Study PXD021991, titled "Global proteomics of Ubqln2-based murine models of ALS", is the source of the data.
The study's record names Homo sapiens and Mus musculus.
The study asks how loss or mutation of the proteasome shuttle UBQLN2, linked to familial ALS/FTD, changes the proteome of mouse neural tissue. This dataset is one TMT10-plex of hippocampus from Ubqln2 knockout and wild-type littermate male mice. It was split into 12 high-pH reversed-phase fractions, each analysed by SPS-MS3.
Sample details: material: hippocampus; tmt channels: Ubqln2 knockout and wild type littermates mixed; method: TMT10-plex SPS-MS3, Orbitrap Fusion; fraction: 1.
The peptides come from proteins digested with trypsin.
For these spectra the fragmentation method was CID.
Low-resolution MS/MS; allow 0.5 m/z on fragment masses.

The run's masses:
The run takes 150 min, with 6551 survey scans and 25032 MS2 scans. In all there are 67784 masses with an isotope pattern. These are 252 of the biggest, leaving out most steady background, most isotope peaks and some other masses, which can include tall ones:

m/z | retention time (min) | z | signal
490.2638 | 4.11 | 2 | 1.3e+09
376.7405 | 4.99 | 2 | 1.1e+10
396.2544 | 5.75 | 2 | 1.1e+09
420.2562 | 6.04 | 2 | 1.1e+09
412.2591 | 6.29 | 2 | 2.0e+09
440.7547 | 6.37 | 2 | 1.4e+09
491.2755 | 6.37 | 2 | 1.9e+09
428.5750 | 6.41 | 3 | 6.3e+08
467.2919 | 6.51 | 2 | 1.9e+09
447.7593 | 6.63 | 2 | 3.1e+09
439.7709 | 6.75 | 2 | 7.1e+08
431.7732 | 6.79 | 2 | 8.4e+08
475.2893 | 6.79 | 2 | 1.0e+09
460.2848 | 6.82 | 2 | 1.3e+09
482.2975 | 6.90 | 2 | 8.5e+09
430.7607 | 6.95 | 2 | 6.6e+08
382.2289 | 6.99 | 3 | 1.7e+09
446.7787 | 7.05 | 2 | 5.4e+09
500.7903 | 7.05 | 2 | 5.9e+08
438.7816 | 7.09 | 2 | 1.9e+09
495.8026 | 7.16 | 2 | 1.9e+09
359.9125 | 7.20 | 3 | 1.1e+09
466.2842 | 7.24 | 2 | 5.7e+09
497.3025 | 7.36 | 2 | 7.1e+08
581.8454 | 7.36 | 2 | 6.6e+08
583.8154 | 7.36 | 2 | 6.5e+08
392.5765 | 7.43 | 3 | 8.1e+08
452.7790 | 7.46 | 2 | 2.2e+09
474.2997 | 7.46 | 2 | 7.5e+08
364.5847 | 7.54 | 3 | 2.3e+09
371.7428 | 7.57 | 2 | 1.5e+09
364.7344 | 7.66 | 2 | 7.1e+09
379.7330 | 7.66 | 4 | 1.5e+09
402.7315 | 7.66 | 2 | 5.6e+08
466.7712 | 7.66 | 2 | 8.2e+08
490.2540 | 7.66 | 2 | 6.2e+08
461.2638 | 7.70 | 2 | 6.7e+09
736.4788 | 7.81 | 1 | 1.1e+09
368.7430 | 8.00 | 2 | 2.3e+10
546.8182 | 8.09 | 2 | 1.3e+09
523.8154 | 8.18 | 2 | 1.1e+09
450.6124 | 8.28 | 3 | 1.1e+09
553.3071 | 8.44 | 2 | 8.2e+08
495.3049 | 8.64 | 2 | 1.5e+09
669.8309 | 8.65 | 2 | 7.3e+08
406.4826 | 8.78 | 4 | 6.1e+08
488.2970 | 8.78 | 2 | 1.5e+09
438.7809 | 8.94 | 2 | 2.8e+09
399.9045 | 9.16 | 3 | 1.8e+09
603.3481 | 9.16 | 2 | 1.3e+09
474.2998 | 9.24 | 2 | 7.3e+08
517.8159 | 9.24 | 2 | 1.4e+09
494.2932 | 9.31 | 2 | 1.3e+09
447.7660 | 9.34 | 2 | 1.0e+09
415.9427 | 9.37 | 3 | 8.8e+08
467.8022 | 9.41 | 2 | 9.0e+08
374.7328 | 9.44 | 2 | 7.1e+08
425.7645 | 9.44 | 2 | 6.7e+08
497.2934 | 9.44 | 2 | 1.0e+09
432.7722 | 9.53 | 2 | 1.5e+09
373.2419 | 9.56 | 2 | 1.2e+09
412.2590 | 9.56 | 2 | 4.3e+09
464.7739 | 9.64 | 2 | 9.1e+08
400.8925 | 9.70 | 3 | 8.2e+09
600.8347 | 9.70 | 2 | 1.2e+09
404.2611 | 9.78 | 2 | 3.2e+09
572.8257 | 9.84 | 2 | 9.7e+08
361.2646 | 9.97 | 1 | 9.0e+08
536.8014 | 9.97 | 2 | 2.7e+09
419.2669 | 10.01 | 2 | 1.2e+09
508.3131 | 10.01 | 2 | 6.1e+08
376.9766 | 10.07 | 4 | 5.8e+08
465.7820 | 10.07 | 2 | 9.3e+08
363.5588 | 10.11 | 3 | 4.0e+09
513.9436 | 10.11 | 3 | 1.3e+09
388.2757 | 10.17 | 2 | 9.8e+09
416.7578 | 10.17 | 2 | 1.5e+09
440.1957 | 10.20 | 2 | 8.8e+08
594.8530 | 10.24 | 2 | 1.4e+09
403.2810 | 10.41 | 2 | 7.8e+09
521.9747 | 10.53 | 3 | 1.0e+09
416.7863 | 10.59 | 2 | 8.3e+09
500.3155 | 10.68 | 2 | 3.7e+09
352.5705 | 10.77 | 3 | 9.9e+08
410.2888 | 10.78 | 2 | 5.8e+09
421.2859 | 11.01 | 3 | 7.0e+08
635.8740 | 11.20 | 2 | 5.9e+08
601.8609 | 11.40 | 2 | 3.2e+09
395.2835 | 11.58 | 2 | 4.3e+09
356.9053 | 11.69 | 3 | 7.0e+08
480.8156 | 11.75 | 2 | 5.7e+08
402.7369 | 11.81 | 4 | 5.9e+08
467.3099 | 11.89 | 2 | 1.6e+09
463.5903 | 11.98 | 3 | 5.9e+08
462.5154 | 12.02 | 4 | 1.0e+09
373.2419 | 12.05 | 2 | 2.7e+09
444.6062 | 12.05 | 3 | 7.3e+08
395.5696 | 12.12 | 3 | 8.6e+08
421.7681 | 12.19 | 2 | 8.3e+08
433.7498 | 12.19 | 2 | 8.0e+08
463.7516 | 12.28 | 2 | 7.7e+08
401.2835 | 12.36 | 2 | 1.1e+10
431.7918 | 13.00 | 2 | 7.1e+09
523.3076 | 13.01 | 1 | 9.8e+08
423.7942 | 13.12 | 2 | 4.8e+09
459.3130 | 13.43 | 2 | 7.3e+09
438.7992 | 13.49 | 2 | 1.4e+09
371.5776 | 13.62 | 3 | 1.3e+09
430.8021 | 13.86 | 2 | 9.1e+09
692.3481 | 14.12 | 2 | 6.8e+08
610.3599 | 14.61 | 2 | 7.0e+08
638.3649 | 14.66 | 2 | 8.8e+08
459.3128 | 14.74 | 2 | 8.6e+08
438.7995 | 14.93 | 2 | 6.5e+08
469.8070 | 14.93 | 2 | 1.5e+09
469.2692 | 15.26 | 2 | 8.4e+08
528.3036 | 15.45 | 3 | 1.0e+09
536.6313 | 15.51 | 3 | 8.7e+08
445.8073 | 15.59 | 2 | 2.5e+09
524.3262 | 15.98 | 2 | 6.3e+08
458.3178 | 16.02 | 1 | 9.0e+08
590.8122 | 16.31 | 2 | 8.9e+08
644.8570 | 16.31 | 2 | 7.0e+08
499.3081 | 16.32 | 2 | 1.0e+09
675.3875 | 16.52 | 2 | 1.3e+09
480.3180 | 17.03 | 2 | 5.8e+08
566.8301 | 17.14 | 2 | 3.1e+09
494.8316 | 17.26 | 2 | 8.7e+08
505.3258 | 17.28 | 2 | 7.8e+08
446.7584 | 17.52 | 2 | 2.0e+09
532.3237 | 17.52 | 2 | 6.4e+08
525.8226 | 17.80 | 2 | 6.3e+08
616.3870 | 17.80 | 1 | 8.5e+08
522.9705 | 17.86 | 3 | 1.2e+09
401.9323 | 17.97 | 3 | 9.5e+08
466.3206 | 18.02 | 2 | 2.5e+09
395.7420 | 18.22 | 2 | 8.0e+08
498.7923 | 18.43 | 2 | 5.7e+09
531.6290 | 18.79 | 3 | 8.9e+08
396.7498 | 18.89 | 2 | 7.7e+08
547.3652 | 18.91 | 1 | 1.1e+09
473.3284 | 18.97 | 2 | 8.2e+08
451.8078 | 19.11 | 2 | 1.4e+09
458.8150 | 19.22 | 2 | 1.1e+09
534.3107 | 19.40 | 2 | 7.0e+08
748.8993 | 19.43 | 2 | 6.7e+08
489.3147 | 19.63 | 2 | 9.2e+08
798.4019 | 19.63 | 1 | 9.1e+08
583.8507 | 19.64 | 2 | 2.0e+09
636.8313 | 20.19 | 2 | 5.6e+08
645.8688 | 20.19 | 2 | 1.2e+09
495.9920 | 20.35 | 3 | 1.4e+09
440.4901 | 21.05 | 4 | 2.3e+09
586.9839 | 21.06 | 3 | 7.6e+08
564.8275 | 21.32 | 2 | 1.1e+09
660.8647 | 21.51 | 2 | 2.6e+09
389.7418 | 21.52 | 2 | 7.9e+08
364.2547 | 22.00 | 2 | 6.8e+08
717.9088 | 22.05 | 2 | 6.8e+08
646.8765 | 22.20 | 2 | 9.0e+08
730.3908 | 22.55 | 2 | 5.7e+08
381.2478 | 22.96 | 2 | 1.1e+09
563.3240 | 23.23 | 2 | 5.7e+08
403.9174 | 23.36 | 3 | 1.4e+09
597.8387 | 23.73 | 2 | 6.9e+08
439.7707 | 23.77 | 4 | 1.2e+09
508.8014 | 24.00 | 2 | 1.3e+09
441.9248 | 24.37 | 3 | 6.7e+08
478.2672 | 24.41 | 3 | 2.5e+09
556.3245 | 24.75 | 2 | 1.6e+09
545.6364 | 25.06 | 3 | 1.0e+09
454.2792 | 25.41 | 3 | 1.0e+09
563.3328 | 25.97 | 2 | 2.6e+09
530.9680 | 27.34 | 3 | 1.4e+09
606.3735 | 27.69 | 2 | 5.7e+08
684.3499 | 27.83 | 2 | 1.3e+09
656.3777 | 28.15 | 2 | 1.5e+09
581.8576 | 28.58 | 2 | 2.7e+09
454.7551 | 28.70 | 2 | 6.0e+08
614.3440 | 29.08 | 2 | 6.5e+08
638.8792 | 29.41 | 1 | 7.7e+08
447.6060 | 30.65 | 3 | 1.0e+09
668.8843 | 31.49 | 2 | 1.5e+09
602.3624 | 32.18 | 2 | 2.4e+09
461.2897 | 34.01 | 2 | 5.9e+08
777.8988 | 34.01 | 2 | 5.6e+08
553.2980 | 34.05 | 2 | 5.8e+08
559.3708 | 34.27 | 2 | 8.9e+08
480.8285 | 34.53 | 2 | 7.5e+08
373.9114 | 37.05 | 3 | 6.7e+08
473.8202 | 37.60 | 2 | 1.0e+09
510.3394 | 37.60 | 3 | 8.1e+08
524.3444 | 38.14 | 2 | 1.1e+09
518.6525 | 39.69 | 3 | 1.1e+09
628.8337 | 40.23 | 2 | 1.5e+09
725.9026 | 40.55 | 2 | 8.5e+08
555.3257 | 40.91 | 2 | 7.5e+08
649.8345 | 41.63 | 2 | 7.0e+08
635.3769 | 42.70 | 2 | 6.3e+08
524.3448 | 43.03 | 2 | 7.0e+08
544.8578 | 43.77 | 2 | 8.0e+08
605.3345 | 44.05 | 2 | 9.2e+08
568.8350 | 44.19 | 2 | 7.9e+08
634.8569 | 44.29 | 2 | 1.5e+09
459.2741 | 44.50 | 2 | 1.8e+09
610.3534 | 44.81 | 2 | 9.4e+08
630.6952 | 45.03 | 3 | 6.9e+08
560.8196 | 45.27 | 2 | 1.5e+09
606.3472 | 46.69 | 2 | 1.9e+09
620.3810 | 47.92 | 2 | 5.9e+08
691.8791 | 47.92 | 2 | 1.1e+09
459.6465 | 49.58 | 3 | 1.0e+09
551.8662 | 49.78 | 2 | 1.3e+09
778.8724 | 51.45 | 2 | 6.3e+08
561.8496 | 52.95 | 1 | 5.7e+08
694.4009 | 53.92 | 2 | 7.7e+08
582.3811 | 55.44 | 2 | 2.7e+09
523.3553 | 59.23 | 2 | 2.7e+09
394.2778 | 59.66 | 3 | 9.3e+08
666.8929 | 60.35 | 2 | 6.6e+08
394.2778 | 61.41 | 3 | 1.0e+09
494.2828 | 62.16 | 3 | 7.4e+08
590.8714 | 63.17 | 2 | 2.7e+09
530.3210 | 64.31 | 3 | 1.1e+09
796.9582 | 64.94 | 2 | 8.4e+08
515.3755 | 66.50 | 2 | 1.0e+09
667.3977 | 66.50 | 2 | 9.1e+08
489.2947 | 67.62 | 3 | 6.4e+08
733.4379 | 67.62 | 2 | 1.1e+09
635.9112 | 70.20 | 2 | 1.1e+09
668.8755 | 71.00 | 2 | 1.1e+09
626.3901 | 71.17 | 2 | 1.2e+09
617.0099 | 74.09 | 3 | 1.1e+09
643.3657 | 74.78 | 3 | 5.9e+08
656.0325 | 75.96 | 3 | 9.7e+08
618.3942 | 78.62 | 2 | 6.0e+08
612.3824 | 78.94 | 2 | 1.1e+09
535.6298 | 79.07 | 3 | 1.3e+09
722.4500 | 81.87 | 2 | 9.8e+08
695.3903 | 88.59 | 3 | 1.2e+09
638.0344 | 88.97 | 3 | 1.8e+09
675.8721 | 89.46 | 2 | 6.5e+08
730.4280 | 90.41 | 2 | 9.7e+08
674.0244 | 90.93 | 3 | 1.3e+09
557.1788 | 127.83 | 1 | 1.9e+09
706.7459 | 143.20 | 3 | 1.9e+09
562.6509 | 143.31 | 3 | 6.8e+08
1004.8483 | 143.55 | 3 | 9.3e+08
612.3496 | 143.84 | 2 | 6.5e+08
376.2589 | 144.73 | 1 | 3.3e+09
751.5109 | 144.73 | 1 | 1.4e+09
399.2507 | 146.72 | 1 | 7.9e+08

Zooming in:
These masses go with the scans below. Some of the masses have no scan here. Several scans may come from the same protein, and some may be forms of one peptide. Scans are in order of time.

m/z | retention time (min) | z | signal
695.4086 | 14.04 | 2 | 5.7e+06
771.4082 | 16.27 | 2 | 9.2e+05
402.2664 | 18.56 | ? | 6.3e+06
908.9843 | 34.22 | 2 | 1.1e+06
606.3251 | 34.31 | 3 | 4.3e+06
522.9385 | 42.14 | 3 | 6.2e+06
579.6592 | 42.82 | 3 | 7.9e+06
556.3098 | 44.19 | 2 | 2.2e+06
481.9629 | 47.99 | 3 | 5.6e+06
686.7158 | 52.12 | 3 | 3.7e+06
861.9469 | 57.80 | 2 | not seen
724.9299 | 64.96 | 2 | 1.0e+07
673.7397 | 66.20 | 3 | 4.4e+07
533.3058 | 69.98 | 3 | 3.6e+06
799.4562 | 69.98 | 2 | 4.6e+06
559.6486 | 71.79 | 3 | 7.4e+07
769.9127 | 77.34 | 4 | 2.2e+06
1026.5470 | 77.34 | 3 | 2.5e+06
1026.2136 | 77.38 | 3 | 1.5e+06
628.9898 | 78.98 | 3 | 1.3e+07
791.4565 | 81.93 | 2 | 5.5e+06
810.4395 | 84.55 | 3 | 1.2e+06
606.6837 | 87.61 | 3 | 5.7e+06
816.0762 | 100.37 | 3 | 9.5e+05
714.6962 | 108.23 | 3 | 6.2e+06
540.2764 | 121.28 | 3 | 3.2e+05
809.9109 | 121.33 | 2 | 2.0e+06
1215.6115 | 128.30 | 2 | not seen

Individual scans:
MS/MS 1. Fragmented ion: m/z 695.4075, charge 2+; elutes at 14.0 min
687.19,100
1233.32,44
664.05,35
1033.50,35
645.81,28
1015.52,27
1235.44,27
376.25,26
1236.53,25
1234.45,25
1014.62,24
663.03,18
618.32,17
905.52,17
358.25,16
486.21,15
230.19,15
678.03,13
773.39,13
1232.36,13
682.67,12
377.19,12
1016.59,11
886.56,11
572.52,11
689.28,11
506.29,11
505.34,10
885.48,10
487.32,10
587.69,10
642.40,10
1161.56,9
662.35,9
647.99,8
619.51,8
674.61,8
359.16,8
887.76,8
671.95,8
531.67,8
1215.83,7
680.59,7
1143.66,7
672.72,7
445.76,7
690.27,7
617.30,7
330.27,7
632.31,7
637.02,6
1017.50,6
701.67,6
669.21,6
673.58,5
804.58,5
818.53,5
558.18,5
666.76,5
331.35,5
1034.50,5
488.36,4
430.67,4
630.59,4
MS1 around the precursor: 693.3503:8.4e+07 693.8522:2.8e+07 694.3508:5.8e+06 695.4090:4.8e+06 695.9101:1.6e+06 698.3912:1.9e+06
Fragment annotation: 330.27 is a1, 358.25 is b1, 376.25 is y1, 486.21 is b2, 505.34 is y2, 618.32 is y3, 619.51 is y3 13C, 687.19 is precursor-NH3++, 689.28 is y4, 885.48 is b6, 886.56 is y6-H2O, 887.76 is y6-H2O 13C, 1014.62 is b7 or y7-H2O, 1015.52 is y7-NH3, 1016.59 is y7-NH3 13C
First choice: [+229.1629]-QQSQALEK[+229.1629] (99%)
Source protein: A-kinase anchor protein 9 (Akap9, Q70FJ1)

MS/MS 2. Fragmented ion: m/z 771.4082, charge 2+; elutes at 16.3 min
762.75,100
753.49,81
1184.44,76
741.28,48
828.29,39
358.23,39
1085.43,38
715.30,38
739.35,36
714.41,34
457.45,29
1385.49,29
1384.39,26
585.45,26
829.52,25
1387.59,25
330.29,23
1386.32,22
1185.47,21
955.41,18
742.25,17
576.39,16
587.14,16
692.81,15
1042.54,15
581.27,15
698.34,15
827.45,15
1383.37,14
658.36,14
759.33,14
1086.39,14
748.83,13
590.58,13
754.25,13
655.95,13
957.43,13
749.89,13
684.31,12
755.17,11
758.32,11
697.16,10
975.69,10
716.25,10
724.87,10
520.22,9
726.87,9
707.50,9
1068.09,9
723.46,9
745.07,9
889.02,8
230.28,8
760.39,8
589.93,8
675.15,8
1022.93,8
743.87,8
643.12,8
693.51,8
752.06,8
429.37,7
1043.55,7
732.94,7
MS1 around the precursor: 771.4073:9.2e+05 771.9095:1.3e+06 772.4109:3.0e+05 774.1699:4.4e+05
Fragment annotation: 330.29 is a1, 358.23 is b1, 429.37 is a2, 457.45 is b2, 585.45 is b3, 587.14 is y5, 655.95 is b9++, 697.16 is b4-NH3 or y6-H2O, 698.34 is y6-NH3, 714.41 is b4, 715.30 is y6, 716.25 is y6 13C, 762.75 is precursor-H2O++, 827.45 is b5, 828.29 is y7, 955.41 is b6, 957.43 is y8, 1042.54 is b7, 1043.55 is b7 13C, 1085.43 is y9, 1086.39 is y9 13C, 1184.44 is y10, 1185.47 is y10 13C
First choice: [+229.1629]-QVQEIQSHMGR (99%)
Source protein: Golgi SNAP receptor complex member 2 (Gosr2, O35166)

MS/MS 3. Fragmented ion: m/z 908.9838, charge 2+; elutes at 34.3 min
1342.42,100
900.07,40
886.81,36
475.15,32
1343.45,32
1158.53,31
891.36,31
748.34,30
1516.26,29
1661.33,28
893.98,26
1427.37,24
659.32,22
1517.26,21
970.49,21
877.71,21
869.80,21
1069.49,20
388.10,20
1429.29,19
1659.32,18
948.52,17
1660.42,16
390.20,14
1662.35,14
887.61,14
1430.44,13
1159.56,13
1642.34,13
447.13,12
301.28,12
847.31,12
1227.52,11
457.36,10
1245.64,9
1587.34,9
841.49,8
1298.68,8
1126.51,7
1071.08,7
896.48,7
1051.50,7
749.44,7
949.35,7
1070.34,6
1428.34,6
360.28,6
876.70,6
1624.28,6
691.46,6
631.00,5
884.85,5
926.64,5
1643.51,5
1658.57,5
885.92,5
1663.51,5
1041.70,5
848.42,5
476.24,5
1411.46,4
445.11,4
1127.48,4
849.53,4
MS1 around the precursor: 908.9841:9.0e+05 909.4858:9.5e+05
Fragment annotation: 301.28 is b1, 360.28 is a2, 388.10 is b2, 390.20 is y3, 447.13 is a3, 457.36 is b3-H2O, 475.15 is b3, 476.24 is b3 13C, 659.32 is b5, 691.46 is y6, 748.34 is y7, 749.44 is y7 13C, 841.49 is a7, 847.31 is y8, 848.42 is y8 13C, 900.07 is precursor-H2O++, 948.52 is y9, 949.35 is y9 13C, 970.49 is b8, 1051.50 is b9-H2O, 1069.49 is b9, 1070.34 is b9 13C, 1126.51 is b10, 1127.48 is b10 13C, 1158.53 is y11, 1159.56 is y11 13C, 1227.52 is b11, 1245.64 is y12, 1298.68 is b12, 1342.42 is y13, 1343.45 is y13 13C, 1411.46 is y14-H2O
First choice: [+229.1629]-ASSPSPLTVGTAESQR (99%)
Source protein: mRNA-decapping enzyme 1A (Dcp1a, Q91YD3)

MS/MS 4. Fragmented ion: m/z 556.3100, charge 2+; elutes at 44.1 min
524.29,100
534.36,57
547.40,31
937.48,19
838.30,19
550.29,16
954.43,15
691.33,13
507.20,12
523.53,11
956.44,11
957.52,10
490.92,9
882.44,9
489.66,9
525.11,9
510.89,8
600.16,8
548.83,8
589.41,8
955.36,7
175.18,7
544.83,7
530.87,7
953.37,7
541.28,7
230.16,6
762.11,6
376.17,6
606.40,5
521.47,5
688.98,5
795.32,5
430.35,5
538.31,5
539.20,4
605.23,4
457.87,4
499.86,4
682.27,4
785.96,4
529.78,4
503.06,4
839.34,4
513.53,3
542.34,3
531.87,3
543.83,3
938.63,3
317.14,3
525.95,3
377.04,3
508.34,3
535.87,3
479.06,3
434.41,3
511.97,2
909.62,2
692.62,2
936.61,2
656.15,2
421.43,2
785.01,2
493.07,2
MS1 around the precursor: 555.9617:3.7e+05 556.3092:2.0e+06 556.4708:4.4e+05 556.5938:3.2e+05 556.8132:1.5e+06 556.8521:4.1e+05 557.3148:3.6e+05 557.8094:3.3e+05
Fragment annotation: 175.18 is y1, 317.14 is b1, 430.35 is b2, 547.40 is precursor-H2O++, 682.27 is y5, 691.33 is b4, 795.32 is y6, 838.30 is b5, 839.34 is b5 13C, 937.48 is b6, 938.63 is b6 13C
First choice: [+229.1629]-SITC[+57.0215]FVR (95%)
Source protein: Putative protein PTGES3L (Ptges3l, Q9D9A7) (or a close relative)

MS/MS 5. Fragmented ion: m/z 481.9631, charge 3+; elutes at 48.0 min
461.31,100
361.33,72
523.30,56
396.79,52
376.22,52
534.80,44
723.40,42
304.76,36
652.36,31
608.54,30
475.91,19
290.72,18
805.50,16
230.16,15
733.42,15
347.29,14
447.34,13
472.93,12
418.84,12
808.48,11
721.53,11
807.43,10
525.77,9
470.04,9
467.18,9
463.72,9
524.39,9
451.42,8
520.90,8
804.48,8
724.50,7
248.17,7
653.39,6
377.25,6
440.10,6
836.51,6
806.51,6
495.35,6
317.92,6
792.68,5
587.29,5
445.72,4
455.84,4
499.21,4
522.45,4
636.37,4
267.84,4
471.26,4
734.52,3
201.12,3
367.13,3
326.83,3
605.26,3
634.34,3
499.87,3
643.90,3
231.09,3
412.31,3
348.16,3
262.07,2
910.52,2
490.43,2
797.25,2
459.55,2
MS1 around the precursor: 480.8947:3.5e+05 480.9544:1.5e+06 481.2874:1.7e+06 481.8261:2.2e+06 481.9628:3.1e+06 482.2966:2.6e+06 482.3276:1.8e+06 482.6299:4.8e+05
Fragment annotation: 248.17 is b2++, 304.76 is b3++, 361.33 is b4++, 367.13 is b1, 376.22 is y1, 377.25 is y1 13C, 396.79 is b5++, 418.84 is y5++, 461.31 is b6++, 467.18 is a2, 495.35 is b2, 523.30 is y2, 524.39 is y2 13C, 525.77 is b7-H2O++, 534.80 is b7++, 634.34 is y3-H2O, 652.36 is y3, 653.39 is y3 13C, 721.53 is b4, 723.40 is y4, 724.50 is y4 13C, 836.51 is y5
First choice: [+229.1629]-HQIIAEFK[+229.1629] (99%)
Source protein: Intraflagellar transport protein 81 homolog (Ift81, O35594)

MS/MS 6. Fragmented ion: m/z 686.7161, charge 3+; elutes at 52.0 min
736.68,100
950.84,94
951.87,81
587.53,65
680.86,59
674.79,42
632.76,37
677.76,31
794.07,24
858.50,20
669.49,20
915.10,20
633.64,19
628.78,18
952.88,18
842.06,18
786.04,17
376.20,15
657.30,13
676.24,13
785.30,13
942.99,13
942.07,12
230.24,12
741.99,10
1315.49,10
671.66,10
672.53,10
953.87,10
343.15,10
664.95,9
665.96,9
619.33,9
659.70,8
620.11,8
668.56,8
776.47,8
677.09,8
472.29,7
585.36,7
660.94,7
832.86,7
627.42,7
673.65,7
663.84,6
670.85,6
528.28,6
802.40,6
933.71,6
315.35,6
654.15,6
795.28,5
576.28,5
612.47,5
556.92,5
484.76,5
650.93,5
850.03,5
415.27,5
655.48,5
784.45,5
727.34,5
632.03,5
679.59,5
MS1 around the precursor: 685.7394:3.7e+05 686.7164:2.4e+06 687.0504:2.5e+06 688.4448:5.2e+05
Fragment annotation: none
First choice: none found

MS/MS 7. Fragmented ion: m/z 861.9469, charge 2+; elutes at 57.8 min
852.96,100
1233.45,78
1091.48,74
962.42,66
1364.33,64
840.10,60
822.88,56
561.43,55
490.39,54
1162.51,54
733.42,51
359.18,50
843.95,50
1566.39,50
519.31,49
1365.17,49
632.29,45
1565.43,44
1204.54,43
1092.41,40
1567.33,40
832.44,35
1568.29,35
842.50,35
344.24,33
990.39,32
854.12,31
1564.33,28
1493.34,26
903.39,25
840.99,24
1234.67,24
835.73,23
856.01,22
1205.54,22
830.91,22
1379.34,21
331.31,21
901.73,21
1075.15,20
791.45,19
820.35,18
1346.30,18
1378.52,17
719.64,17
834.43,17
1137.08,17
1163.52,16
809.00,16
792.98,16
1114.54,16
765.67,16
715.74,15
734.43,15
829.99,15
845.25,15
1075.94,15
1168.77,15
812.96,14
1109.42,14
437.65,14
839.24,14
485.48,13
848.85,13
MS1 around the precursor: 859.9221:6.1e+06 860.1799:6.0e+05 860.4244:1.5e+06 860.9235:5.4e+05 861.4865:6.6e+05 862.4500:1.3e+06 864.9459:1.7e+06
Fragment annotation: 331.31 is a1, 359.18 is b1, 490.39 is b2, 519.31 is y5, 561.43 is b3, 632.29 is b4, 733.42 is b5, 734.43 is b5 13C, 820.35 is b6, 832.44 is y8, 852.96 is precursor-H2O++, 903.39 is y9, 962.42 is b8, 990.39 is y10, 1091.48 is y11, 1092.41 is y11 13C, 1162.51 is y12, 1163.52 is y12 13C, 1204.54 is b10, 1205.54 is b10 13C, 1233.45 is y13
First choice: [+229.1629]-EMAATSAAIEAATTR (75%); alternatively [+229.1629]-EMAATSAAIETATAR (25%)
More than one sequence is compatible with the scan.
Source protein: Huntingtin-interacting protein 1 (Hip1, Q8VD75), if the peptide is right

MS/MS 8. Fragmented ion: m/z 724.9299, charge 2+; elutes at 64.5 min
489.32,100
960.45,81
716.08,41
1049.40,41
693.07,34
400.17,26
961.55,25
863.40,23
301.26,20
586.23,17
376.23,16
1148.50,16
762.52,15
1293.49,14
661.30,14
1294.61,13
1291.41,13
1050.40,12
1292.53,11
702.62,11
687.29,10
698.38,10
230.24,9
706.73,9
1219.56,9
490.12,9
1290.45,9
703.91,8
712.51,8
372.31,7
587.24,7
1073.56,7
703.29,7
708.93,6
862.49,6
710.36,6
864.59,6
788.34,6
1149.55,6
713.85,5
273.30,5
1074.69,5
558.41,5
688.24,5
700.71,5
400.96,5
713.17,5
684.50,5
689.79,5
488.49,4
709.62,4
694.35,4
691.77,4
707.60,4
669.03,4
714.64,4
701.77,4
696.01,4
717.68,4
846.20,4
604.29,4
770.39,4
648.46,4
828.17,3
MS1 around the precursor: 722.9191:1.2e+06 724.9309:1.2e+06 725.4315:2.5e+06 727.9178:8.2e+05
Fragment annotation: 301.26 is b1, 372.31 is a2, 376.23 is y1, 400.17 is b2, 489.32 is y2, 558.41 is a3, 586.23 is b3, 604.29 is y3, 661.30 is y4, 687.29 is b4, 688.24 is b4 13C, 716.08 is precursor-H2O++, 762.52 is y5, 770.39 is b5-H2O, 788.34 is b5, 863.40 is y6, 864.59 is y6 13C, 960.45 is b7, 961.55 is b7 13C, 1049.40 is y7, 1050.40 is y7 13C, 1073.56 is b8, 1074.69 is b8 13C, 1148.50 is y8, 1149.55 is y8 13C
First choice: [+229.1629]-AVWTTGDIK[+229.1629] (99%)
Source protein: Katanin p80 WD40 repeat-containing subunit B1 (Katnb1, Q8BG40)

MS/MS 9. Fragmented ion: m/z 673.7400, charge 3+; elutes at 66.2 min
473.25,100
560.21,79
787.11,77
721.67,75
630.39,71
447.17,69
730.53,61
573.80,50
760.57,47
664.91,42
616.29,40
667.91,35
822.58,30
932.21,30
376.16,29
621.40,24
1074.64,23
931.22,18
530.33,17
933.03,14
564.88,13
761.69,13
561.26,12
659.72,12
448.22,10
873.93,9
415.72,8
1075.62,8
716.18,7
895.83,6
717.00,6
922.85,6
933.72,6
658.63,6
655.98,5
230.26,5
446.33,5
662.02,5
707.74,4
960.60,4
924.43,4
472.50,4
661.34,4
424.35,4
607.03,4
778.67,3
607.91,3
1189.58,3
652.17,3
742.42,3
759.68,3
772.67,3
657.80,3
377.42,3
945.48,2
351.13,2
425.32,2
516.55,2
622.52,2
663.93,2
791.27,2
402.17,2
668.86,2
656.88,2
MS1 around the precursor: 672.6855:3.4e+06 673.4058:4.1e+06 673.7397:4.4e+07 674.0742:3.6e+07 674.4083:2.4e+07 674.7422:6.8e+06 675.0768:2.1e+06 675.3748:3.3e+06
Fragment annotation: 351.13 is b2++, 376.16 is y1, 415.72 is b3++, 447.17 is y2, 448.22 is y2 13C, 473.25 is b4++, 530.33 is b5++, 560.21 is y3, 561.26 is y3 13C, 564.88 is b6-H2O++, 573.80 is b6++, 621.40 is b7-H2O++, 630.39 is b7++, 659.72 is y10++, 664.91 is b8-H2O++, 667.91 is precursor-H2O+++, 730.53 is b9++, 742.42 is y5-H2O, 760.57 is y5, 761.69 is y5 13C, 787.11 is b10++, 822.58 is b11++, 945.48 is b4, 960.60 is y7, 1074.64 is y8, 1075.62 is y8 13C, 1189.58 is y9
First choice: [+229.1629]-K[+229.1629]NEDNSLSILAK[+229.1629] (99%)
Source protein: Cadherin-8 (Cdh8, P97291)

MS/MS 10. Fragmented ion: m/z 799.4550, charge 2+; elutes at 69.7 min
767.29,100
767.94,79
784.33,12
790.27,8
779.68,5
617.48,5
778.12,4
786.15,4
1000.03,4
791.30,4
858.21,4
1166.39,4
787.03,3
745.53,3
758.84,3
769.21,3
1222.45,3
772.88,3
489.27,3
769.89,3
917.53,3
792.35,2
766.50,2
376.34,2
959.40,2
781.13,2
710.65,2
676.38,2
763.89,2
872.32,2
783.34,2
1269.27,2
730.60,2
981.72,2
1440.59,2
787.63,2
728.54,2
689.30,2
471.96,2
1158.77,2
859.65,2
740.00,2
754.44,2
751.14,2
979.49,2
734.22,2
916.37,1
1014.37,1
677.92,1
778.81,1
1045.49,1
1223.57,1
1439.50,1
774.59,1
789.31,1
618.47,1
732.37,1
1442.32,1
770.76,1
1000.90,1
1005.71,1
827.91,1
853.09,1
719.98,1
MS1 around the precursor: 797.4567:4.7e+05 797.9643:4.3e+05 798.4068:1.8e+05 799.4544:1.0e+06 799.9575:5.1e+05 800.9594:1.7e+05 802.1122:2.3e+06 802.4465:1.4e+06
Fragment annotation: 376.34 is y1, 489.27 is y2, 617.48 is y4, 618.47 is y4 13C, 745.53 is y5, 790.27 is precursor-H2O++, 1222.45 is b9, 1223.57 is b9 13C
First choice: [+229.1629]-AEM[+15.9949]YLQGALK[+229.1629] (90%)
Source protein: Trafficking protein particle complex subunit 10 (Trappc10, Q3TLI0)

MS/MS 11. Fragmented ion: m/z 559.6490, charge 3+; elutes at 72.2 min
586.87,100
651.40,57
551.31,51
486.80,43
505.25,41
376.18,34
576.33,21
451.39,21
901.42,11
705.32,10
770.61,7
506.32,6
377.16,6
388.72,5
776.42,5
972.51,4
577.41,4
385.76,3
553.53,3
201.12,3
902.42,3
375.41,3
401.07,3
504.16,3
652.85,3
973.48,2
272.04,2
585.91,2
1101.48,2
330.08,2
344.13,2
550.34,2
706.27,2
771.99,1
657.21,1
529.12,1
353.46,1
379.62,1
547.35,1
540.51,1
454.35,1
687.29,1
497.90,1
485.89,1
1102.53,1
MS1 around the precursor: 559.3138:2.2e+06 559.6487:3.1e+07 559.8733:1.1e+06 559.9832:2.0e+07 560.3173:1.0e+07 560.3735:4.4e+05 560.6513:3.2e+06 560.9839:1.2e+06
Fragment annotation: 376.18 is y1, 377.16 is y1 13C, 385.76 is b5++, 388.72 is y5++, 451.39 is b6++, 486.80 is b7++, 505.25 is y2, 506.32 is y2 13C, 551.31 is b8++, 576.33 is y3, 577.41 is y3 13C, 586.87 is b9++, 651.40 is b10++, 705.32 is y4, 706.27 is y4 13C, 770.61 is b5, 776.42 is y5, 901.42 is b6, 902.42 is b6 13C, 972.51 is b7, 973.48 is b7 13C, 1101.48 is b8, 1102.53 is b8 13C
First choice: [+229.1629]-EAVQLMAEAEK[+229.1629] (99%)
Source protein: Beta-soluble NSF attachment protein (Napb, P28663)

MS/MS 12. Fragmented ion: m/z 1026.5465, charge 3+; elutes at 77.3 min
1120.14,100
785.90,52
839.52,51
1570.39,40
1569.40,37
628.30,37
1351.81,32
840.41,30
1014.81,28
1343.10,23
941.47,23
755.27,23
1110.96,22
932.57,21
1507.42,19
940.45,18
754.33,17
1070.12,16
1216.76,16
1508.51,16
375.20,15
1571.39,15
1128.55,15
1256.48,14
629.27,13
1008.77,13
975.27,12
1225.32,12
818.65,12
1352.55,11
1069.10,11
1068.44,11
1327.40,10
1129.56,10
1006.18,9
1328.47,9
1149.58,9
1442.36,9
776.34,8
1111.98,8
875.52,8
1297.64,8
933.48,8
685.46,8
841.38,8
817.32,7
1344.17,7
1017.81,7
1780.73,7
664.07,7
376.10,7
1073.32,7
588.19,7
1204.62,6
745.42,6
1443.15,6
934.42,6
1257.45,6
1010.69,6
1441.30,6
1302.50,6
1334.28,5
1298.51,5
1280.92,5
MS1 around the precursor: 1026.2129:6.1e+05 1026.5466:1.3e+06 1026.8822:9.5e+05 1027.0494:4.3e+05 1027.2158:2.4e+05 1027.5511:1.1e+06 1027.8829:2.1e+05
Fragment annotation: 375.20 is y3, 588.19 is b4, 628.30 is y6, 629.27 is y6 13C, 745.42 is y14-H2O++, 754.33 is y14++, 776.34 is b13-H2O++, 785.90 is b13++, 817.32 is b6, 818.65 is y15++, 839.52 is y8, 840.41 is y8 13C, 875.52 is y16++, 932.57 is b7, 933.48 is b7 13C, 940.45 is y9, 941.47 is b16++, 975.27 is y18++, 1068.44 is y10, 1069.10 is b18++, 1073.32 is y20++, 1128.55 is b9, 1129.56 is b9 13C, 1225.32 is b21++, 1256.48 is b10, 1257.45 is b10 13C, 1297.64 is y12, 1298.51 is y12 13C, 1302.50 is b23++, 1327.40 is b11, 1328.47 is b11 13C, 1343.10 is b24-H2O++ or b24-NH3++, 1351.81 is b24++
First choice: [+229.1629]-TGTVTQDPVQANQPLTQQTPNPGVSLR as its M+1 isotope (45%); alternatively [+229.1629]-TGTVTQDPVQ[+0.9840]ANQPLTQQTPNPGVSLR (15%); alternatively [+229.1629]-TGTVTQDPVQAN[+0.9840]QPLTQQTPNPGVSLR (15%); alternatively [+229.1629]-TGTVTQDPVQANQ[+0.9840]PLTQQTPNPGVSLR (5%); alternatively something else (20%)
Source protein: Katanin p80 WD40 repeat-containing subunit B1 (Katnb1, Q8BG40)

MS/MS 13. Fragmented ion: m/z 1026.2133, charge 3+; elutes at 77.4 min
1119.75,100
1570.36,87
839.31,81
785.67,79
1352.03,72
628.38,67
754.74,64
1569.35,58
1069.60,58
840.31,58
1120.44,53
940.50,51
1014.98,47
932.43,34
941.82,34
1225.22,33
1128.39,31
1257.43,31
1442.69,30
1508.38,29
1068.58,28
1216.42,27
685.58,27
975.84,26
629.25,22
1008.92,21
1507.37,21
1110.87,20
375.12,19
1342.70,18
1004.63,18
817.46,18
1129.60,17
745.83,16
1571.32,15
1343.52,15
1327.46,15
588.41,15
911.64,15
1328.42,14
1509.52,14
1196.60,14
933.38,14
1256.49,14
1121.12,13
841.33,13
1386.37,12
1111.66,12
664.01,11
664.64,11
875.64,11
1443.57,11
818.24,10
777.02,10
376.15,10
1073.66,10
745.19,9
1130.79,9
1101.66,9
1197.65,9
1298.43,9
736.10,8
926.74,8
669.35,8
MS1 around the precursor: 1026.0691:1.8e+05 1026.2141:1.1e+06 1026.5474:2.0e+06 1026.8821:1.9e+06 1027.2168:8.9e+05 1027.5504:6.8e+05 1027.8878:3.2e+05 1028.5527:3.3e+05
Fragment annotation: 375.12 is y3, 588.41 is b4, 628.38 is y6, 629.25 is y6 13C, 754.74 is y14++, 785.67 is b13++, 817.46 is b6, 839.31 is y8, 875.64 is y16++, 932.43 is b7, 933.38 is b7 13C, 940.50 is y9, 1068.58 is y10, 1119.75 is b19++, 1128.39 is b9, 1196.60 is y11, 1197.65 is y11 13C, 1225.22 is b21++, 1256.49 is b10, 1327.46 is b11, 1328.42 is b11 13C, 1342.70 is b24-H2O++, 1352.03 is b24++, 1386.37 is b25-H2O++, 1442.69 is b26-H2O++
First choice: [+229.1629]-TGTVTQDPVQANQPLTQQTPNPGVSLR (99%)
Source protein: Katanin p80 WD40 repeat-containing subunit B1 (Katnb1, Q8BG40)

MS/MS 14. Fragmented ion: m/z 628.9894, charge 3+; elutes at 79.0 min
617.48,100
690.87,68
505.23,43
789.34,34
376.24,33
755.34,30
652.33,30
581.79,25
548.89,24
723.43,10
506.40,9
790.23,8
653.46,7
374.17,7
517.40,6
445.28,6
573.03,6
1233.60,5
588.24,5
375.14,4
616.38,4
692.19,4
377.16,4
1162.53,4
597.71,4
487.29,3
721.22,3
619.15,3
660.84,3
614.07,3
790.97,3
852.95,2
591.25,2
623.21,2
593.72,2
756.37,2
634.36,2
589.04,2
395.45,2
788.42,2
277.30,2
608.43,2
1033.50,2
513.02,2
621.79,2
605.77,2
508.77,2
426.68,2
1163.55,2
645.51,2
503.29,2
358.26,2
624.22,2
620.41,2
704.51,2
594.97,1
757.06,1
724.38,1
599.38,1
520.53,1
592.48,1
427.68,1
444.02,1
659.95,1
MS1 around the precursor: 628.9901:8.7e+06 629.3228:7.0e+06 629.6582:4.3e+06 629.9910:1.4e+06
Fragment annotation: 376.24 is y1, 377.16 is y1 13C, 487.29 is y2-H2O, 505.23 is y2, 506.40 is y2 13C, 517.40 is b7++, 548.89 is y7++, 581.79 is b8++, 617.48 is b9++, 634.36 is y3-H2O, 652.33 is y3, 653.46 is y3 13C, 690.87 is b10++, 723.43 is y4, 724.38 is y4 13C, 755.34 is b11++, 789.34 is b5, 790.23 is b5 13C, 1033.50 is b7, 1162.53 is b8, 1163.55 is b8 13C, 1233.60 is b9
First choice: [+229.1629]-QAC[+57.0215]AEPFEAFEK[+229.1629] (99%)
Source protein: Coiled-coil-helix-coiled-coil-helix domain-containing protein 5 (Chchd5, Q9CQP3)

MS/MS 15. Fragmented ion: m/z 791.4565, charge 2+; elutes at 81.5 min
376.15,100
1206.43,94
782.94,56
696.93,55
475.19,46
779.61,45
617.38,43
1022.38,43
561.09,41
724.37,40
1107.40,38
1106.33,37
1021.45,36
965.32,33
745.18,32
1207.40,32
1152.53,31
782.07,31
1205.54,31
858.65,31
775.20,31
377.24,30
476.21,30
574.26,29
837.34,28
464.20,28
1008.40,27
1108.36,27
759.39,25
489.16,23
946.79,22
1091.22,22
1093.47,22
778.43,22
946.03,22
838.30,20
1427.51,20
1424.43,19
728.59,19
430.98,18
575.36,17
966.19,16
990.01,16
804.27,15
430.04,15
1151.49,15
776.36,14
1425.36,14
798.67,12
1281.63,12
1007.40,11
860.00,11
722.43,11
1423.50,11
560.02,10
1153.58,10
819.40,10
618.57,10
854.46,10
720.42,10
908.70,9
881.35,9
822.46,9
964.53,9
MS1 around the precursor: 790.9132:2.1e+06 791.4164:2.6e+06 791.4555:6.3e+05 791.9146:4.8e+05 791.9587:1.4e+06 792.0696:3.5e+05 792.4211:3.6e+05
Against scan 10, the neutral mass is about 16.00 Da lighter. Shared peaks include scan 10's y1, y2, y4 and y5. Shifted by that mass: scan 10's b9 to 1206.43.
Fragment annotation: 376.15 is y1, 377.24 is y1 13C, 430.04 is b2, 489.16 is y2, 560.02 is y3, 561.09 is b3, 617.38 is y4, 618.57 is y4 13C, 724.37 is b4, 745.18 is y5, 782.07 is precursor-H2O++, 819.40 is b5-H2O, 837.34 is b5, 858.65 is y6, 965.32 is b6, 966.19 is b6 13C, 1021.45 is y7, 1022.38 is b7, 1093.47 is b8, 1152.53 is y8, 1153.58 is y8 13C, 1206.43 is b9, 1207.40 is b9 13C, 1281.63 is y9
First choice: [+229.1629]-AEMYLQGALK[+229.1629] (99%)
Source protein: Trafficking protein particle complex subunit 10 (Trappc10, Q3TLI0)

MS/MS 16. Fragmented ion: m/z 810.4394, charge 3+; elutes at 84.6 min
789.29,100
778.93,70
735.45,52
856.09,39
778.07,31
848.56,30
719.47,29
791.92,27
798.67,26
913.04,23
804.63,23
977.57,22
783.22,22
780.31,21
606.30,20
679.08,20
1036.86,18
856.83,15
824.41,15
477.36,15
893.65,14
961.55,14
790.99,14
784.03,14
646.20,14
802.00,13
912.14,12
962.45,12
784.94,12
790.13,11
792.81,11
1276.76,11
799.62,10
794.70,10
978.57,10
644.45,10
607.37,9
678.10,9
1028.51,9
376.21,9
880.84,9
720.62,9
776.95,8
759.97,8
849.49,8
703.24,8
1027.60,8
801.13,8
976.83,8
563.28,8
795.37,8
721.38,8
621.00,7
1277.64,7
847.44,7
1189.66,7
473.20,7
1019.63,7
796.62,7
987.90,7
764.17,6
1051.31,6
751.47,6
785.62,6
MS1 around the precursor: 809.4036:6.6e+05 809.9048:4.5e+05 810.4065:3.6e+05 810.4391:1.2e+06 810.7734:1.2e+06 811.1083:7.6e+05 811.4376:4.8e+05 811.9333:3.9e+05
Fragment annotation: 376.21 is y1, 477.36 is y2, 606.30 is y3, 607.37 is y3 13C, 621.00 is b10++, 644.45 is b4, 719.47 is y4, 720.62 is y4 13C, 804.63 is precursor-H2O+++, 848.56 is y5, 849.49 is y5 13C, 856.09 is b14++, 893.65 is y14++, 961.55 is y6, 1027.60 is b17++, 1051.31 is y17++, 1189.66 is y8, 1276.76 is y9, 1277.64 is y9 13C
First choice: [+229.1629]-VVSEPAM[+15.9949]GHSDLLELETK[+229.1629] (99%)
Source protein: Intraflagellar transport protein 81 homolog (Ift81, O35594)

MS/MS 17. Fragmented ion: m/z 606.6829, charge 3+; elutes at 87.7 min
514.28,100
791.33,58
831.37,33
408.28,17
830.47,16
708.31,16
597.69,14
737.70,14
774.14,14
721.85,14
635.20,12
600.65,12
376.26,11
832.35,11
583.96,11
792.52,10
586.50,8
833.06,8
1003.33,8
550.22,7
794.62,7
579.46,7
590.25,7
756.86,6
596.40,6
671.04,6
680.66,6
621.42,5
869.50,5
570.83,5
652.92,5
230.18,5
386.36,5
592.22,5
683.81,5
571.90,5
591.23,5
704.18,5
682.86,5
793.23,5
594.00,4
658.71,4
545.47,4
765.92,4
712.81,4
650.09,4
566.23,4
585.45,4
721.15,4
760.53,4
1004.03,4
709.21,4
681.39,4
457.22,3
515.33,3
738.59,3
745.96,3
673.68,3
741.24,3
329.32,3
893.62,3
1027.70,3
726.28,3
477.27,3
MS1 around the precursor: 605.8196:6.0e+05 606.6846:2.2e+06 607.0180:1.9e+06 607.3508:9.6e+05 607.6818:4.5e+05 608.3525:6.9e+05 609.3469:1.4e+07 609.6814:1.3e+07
Fragment annotation: 408.28 is b3++, 514.28 is b5++, 550.22 is y4, 570.83 is b6++, 600.65 is precursor-H2O+++, 635.20 is b7++, 708.31 is b8++, 737.70 is y10++, 774.14 is b9++, 791.33 is y6, 792.52 is y6 13C, 1003.33 is y8
First choice: [+229.1629]-DIK[+229.1629]PDLQFMPR (99%)
Source protein: Cadherin-8 (Cdh8, P97291)

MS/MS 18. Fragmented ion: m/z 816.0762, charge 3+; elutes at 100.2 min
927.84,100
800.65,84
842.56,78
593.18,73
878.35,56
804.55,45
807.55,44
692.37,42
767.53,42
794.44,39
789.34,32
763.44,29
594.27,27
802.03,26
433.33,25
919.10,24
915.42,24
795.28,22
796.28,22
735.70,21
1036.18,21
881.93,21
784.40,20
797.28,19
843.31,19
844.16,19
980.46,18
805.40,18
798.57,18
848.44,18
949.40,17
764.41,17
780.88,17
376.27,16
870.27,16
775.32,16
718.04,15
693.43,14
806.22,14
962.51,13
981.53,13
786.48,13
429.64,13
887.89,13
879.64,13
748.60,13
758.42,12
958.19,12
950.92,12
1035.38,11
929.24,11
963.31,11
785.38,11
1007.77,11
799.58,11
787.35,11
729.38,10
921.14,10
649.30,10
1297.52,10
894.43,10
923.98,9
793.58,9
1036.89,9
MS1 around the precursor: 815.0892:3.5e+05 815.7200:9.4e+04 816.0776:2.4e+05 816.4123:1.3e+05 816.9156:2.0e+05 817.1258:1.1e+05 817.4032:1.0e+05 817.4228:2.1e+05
Fragment annotation: 376.27 is y1, 433.33 is y2, 593.18 is y3, 594.27 is y3 13C, 649.30 is b9++, 692.37 is y4, 693.43 is y4 13C, 763.44 is y5, 842.56 is b12++, 878.35 is b13++, 927.84 is b14++, 949.40 is y6, 962.51 is b6-H2O, 980.46 is b6, 981.53 is b6 13C, 1007.77 is b15++, 1036.18 is b16++
First choice: [+229.1629]-LM[+15.9949]YEVVDNSSNWAVC[+57.0215]GK[+229.1629] (90%)
Source protein: Trafficking protein particle complex subunit 10 (Trappc10, Q3TLI0)

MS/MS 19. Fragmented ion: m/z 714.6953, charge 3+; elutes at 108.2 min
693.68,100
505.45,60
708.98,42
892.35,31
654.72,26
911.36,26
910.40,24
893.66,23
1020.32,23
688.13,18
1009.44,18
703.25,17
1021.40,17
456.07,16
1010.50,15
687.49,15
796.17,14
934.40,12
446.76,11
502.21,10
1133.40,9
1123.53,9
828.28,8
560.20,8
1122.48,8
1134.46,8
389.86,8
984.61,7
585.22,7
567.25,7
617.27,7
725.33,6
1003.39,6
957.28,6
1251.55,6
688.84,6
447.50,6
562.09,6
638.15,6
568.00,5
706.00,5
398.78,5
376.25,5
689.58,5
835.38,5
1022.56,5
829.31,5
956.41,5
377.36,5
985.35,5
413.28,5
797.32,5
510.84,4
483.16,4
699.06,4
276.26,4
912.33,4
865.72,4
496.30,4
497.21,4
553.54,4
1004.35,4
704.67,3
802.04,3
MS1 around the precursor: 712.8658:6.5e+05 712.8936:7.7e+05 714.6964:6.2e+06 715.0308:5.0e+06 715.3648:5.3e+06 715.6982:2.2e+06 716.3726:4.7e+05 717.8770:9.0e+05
Fragment annotation: 413.28 is y3, 446.76 is y7++, 505.45 is b7++, 510.84 is y8++, 560.20 is y4, 567.25 is y9++, 638.15 is b3, 654.72 is b10++, 688.13 is y5, 725.33 is b4, 796.17 is b5, 797.32 is b5 13C, 835.38 is y6, 892.35 is y7, 910.40 is b6, 934.40 is b14++, 984.61 is b15++, 1009.44 is b7, 1020.32 is y8, 1021.40 is y8 13C, 1122.48 is b8, 1133.40 is y9
First choice: [+229.1629]-FFNSANVLQGFQM[+15.9949]HTR (99%)
Source protein: MAP kinase-activating death domain protein (Madd, Q80U28)

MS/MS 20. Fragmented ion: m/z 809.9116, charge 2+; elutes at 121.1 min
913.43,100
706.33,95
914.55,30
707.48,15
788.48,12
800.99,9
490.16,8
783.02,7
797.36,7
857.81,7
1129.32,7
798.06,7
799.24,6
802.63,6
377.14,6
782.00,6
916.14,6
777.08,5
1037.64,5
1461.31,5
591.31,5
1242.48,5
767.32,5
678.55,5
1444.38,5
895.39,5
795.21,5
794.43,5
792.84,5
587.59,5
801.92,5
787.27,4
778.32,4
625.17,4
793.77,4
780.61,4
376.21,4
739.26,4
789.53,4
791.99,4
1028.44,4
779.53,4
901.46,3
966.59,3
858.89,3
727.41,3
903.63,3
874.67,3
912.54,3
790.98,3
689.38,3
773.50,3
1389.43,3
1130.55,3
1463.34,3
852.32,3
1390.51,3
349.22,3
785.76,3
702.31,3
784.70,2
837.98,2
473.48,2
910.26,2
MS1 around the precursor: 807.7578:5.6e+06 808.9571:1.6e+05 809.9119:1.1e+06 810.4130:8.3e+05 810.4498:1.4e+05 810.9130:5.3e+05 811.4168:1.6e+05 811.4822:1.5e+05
Fragment annotation: 349.22 is a1, 377.14 is b1, 490.16 is b2, 591.31 is b3, 706.33 is b4, 707.48 is b4 13C, 800.99 is precursor-H2O++, 895.39 is y7-H2O, 913.43 is y7, 914.55 is y7 13C, 1028.44 is y8, 1037.64 is b7, 1129.32 is y9, 1242.48 is y10
First choice: [+229.1629]-FITDPAYFMER (99%)
Source protein: Huntingtin-associated protein 1 (Hap1, O35668)

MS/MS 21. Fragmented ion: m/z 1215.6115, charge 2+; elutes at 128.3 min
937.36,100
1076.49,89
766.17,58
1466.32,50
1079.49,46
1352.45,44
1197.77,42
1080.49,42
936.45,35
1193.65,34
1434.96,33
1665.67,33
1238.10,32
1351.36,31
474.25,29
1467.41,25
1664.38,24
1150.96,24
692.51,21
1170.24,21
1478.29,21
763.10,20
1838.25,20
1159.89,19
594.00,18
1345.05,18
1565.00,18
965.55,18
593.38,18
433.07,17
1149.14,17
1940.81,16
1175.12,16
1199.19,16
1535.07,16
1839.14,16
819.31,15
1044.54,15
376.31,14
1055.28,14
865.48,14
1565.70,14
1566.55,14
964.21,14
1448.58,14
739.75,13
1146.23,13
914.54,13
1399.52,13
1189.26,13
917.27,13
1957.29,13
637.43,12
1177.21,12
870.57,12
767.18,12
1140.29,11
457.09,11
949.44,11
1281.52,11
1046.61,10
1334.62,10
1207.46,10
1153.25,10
Against scan 18, this peptide measures about 16.00 Da lighter. The peaks in common include that scan's y1, y2, y3, y4 and y6.
Fragment annotation: 376.31 is y1, 433.07 is y2, 474.25 is b2, 593.38 is y3, 637.43 is b3, 692.51 is y4, 766.17 is b4, 767.18 is b4 13C, 865.48 is b5, 936.45 is a6, 949.44 is y6, 1044.54 is y16++, 1046.61 is y7-NH3, 1079.49 is b7, 1193.65 is b8, 1334.62 is y10-NH3, 1351.36 is y10, 1448.58 is y11-H2O, 1466.32 is y11, 1467.41 is y11 13C, 1565.70 is y12, 1566.55 is y12 13C
First choice: [+229.1629]-LMYEVVDNSSNWAVC[+57.0215]GK[+229.1629] (99%)
Source protein: Trafficking protein particle complex subunit 10 (Trappc10, Q3TLI0)

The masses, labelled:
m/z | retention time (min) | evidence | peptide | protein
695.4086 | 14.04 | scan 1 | [+229.1629]-QQSQALEK[+229.1629] | Akap9
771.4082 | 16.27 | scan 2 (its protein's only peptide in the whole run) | [+229.1629]-QVQEIQSHMGR | Gosr2 (rests on one peptide)
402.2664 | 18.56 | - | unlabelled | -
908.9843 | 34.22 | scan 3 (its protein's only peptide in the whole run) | [+229.1629]-ASSPSPLTVGTAESQR | Dcp1a (rests on one peptide)
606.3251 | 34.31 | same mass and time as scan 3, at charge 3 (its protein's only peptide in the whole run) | [+229.1629]-ASSPSPLTVGTAESQR | Dcp1a (rests on one peptide)
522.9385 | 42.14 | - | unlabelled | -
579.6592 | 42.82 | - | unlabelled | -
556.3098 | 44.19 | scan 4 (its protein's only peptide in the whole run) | [+229.1629]-SITC[+57.0215]FVR | Ptges3l (or a close relative) (rests on one peptide)
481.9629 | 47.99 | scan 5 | [+229.1629]-HQIIAEFK[+229.1629] | Ift81
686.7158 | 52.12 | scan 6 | unlabelled | -
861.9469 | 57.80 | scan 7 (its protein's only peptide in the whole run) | [+229.1629]-EMAATSAAIEAATTR (uncertain) | Hip1, if the peptide is right (rests on one peptide)
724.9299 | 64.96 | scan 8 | [+229.1629]-AVWTTGDIK[+229.1629] | Katnb1
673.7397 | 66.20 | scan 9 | [+229.1629]-K[+229.1629]NEDNSLSILAK[+229.1629] | Cdh8
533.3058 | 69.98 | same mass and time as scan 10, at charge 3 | [+229.1629]-AEM[+15.9949]YLQGALK[+229.1629] | Trappc10
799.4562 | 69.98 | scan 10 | [+229.1629]-AEM[+15.9949]YLQGALK[+229.1629] | Trappc10
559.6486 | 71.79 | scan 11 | [+229.1629]-EAVQLMAEAEK[+229.1629] | Napb
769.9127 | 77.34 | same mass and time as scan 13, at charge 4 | [+229.1629]-TGTVTQDPVQANQPLTQQTPNPGVSLR | Katnb1
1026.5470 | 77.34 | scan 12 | [+229.1629]-TGTVTQDPVQANQPLTQQTPNPGVSLR as its M+1 isotope (modification uncertain) | Katnb1
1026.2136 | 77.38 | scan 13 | [+229.1629]-TGTVTQDPVQANQPLTQQTPNPGVSLR | Katnb1
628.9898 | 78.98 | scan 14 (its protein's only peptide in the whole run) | [+229.1629]-QAC[+57.0215]AEPFEAFEK[+229.1629] | Chchd5 (rests on one peptide)
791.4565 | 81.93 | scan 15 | [+229.1629]-AEMYLQGALK[+229.1629] | Trappc10
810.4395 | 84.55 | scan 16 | [+229.1629]-VVSEPAM[+15.9949]GHSDLLELETK[+229.1629] | Ift81
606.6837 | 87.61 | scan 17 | [+229.1629]-DIK[+229.1629]PDLQFMPR | Cdh8
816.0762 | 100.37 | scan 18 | [+229.1629]-LM[+15.9949]YEVVDNSSNWAVC[+57.0215]GK[+229.1629] | Trappc10
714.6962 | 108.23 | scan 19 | [+229.1629]-FFNSANVLQGFQM[+15.9949]HTR | Madd
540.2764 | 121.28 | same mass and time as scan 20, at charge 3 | [+229.1629]-FITDPAYFMER | Hap1
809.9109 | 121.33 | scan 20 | [+229.1629]-FITDPAYFMER | Hap1
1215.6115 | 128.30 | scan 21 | [+229.1629]-LMYEVVDNSSNWAVC[+57.0215]GK[+229.1629] | Trappc10

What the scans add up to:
- Scans 5 and 16: 2 peptides of Intraflagellar transport protein 81 homolog (Ift81, O35594). These scans cover residues 298-315 and 415-422 of its 676 residues.
- Scans 8, 12 and 13: 2 peptides of Katanin p80 WD40 repeat-containing subunit B1 (Katnb1, Q8BG40). These scans cover residues 308-334 and 517-525 of its 658 residues.
- Scans 9 and 17: 2 peptides of Cadherin-8 (Cdh8, P97291). These scans cover residues 549-560 and 699-709 of its 799 residues.
- Scans 10, 15, 18 and 21: 2 peptides of Trafficking protein particle complex subunit 10 (Trappc10, Q3TLI0). These scans cover residues 498-507 and 1111-1127 of its 1258 residues.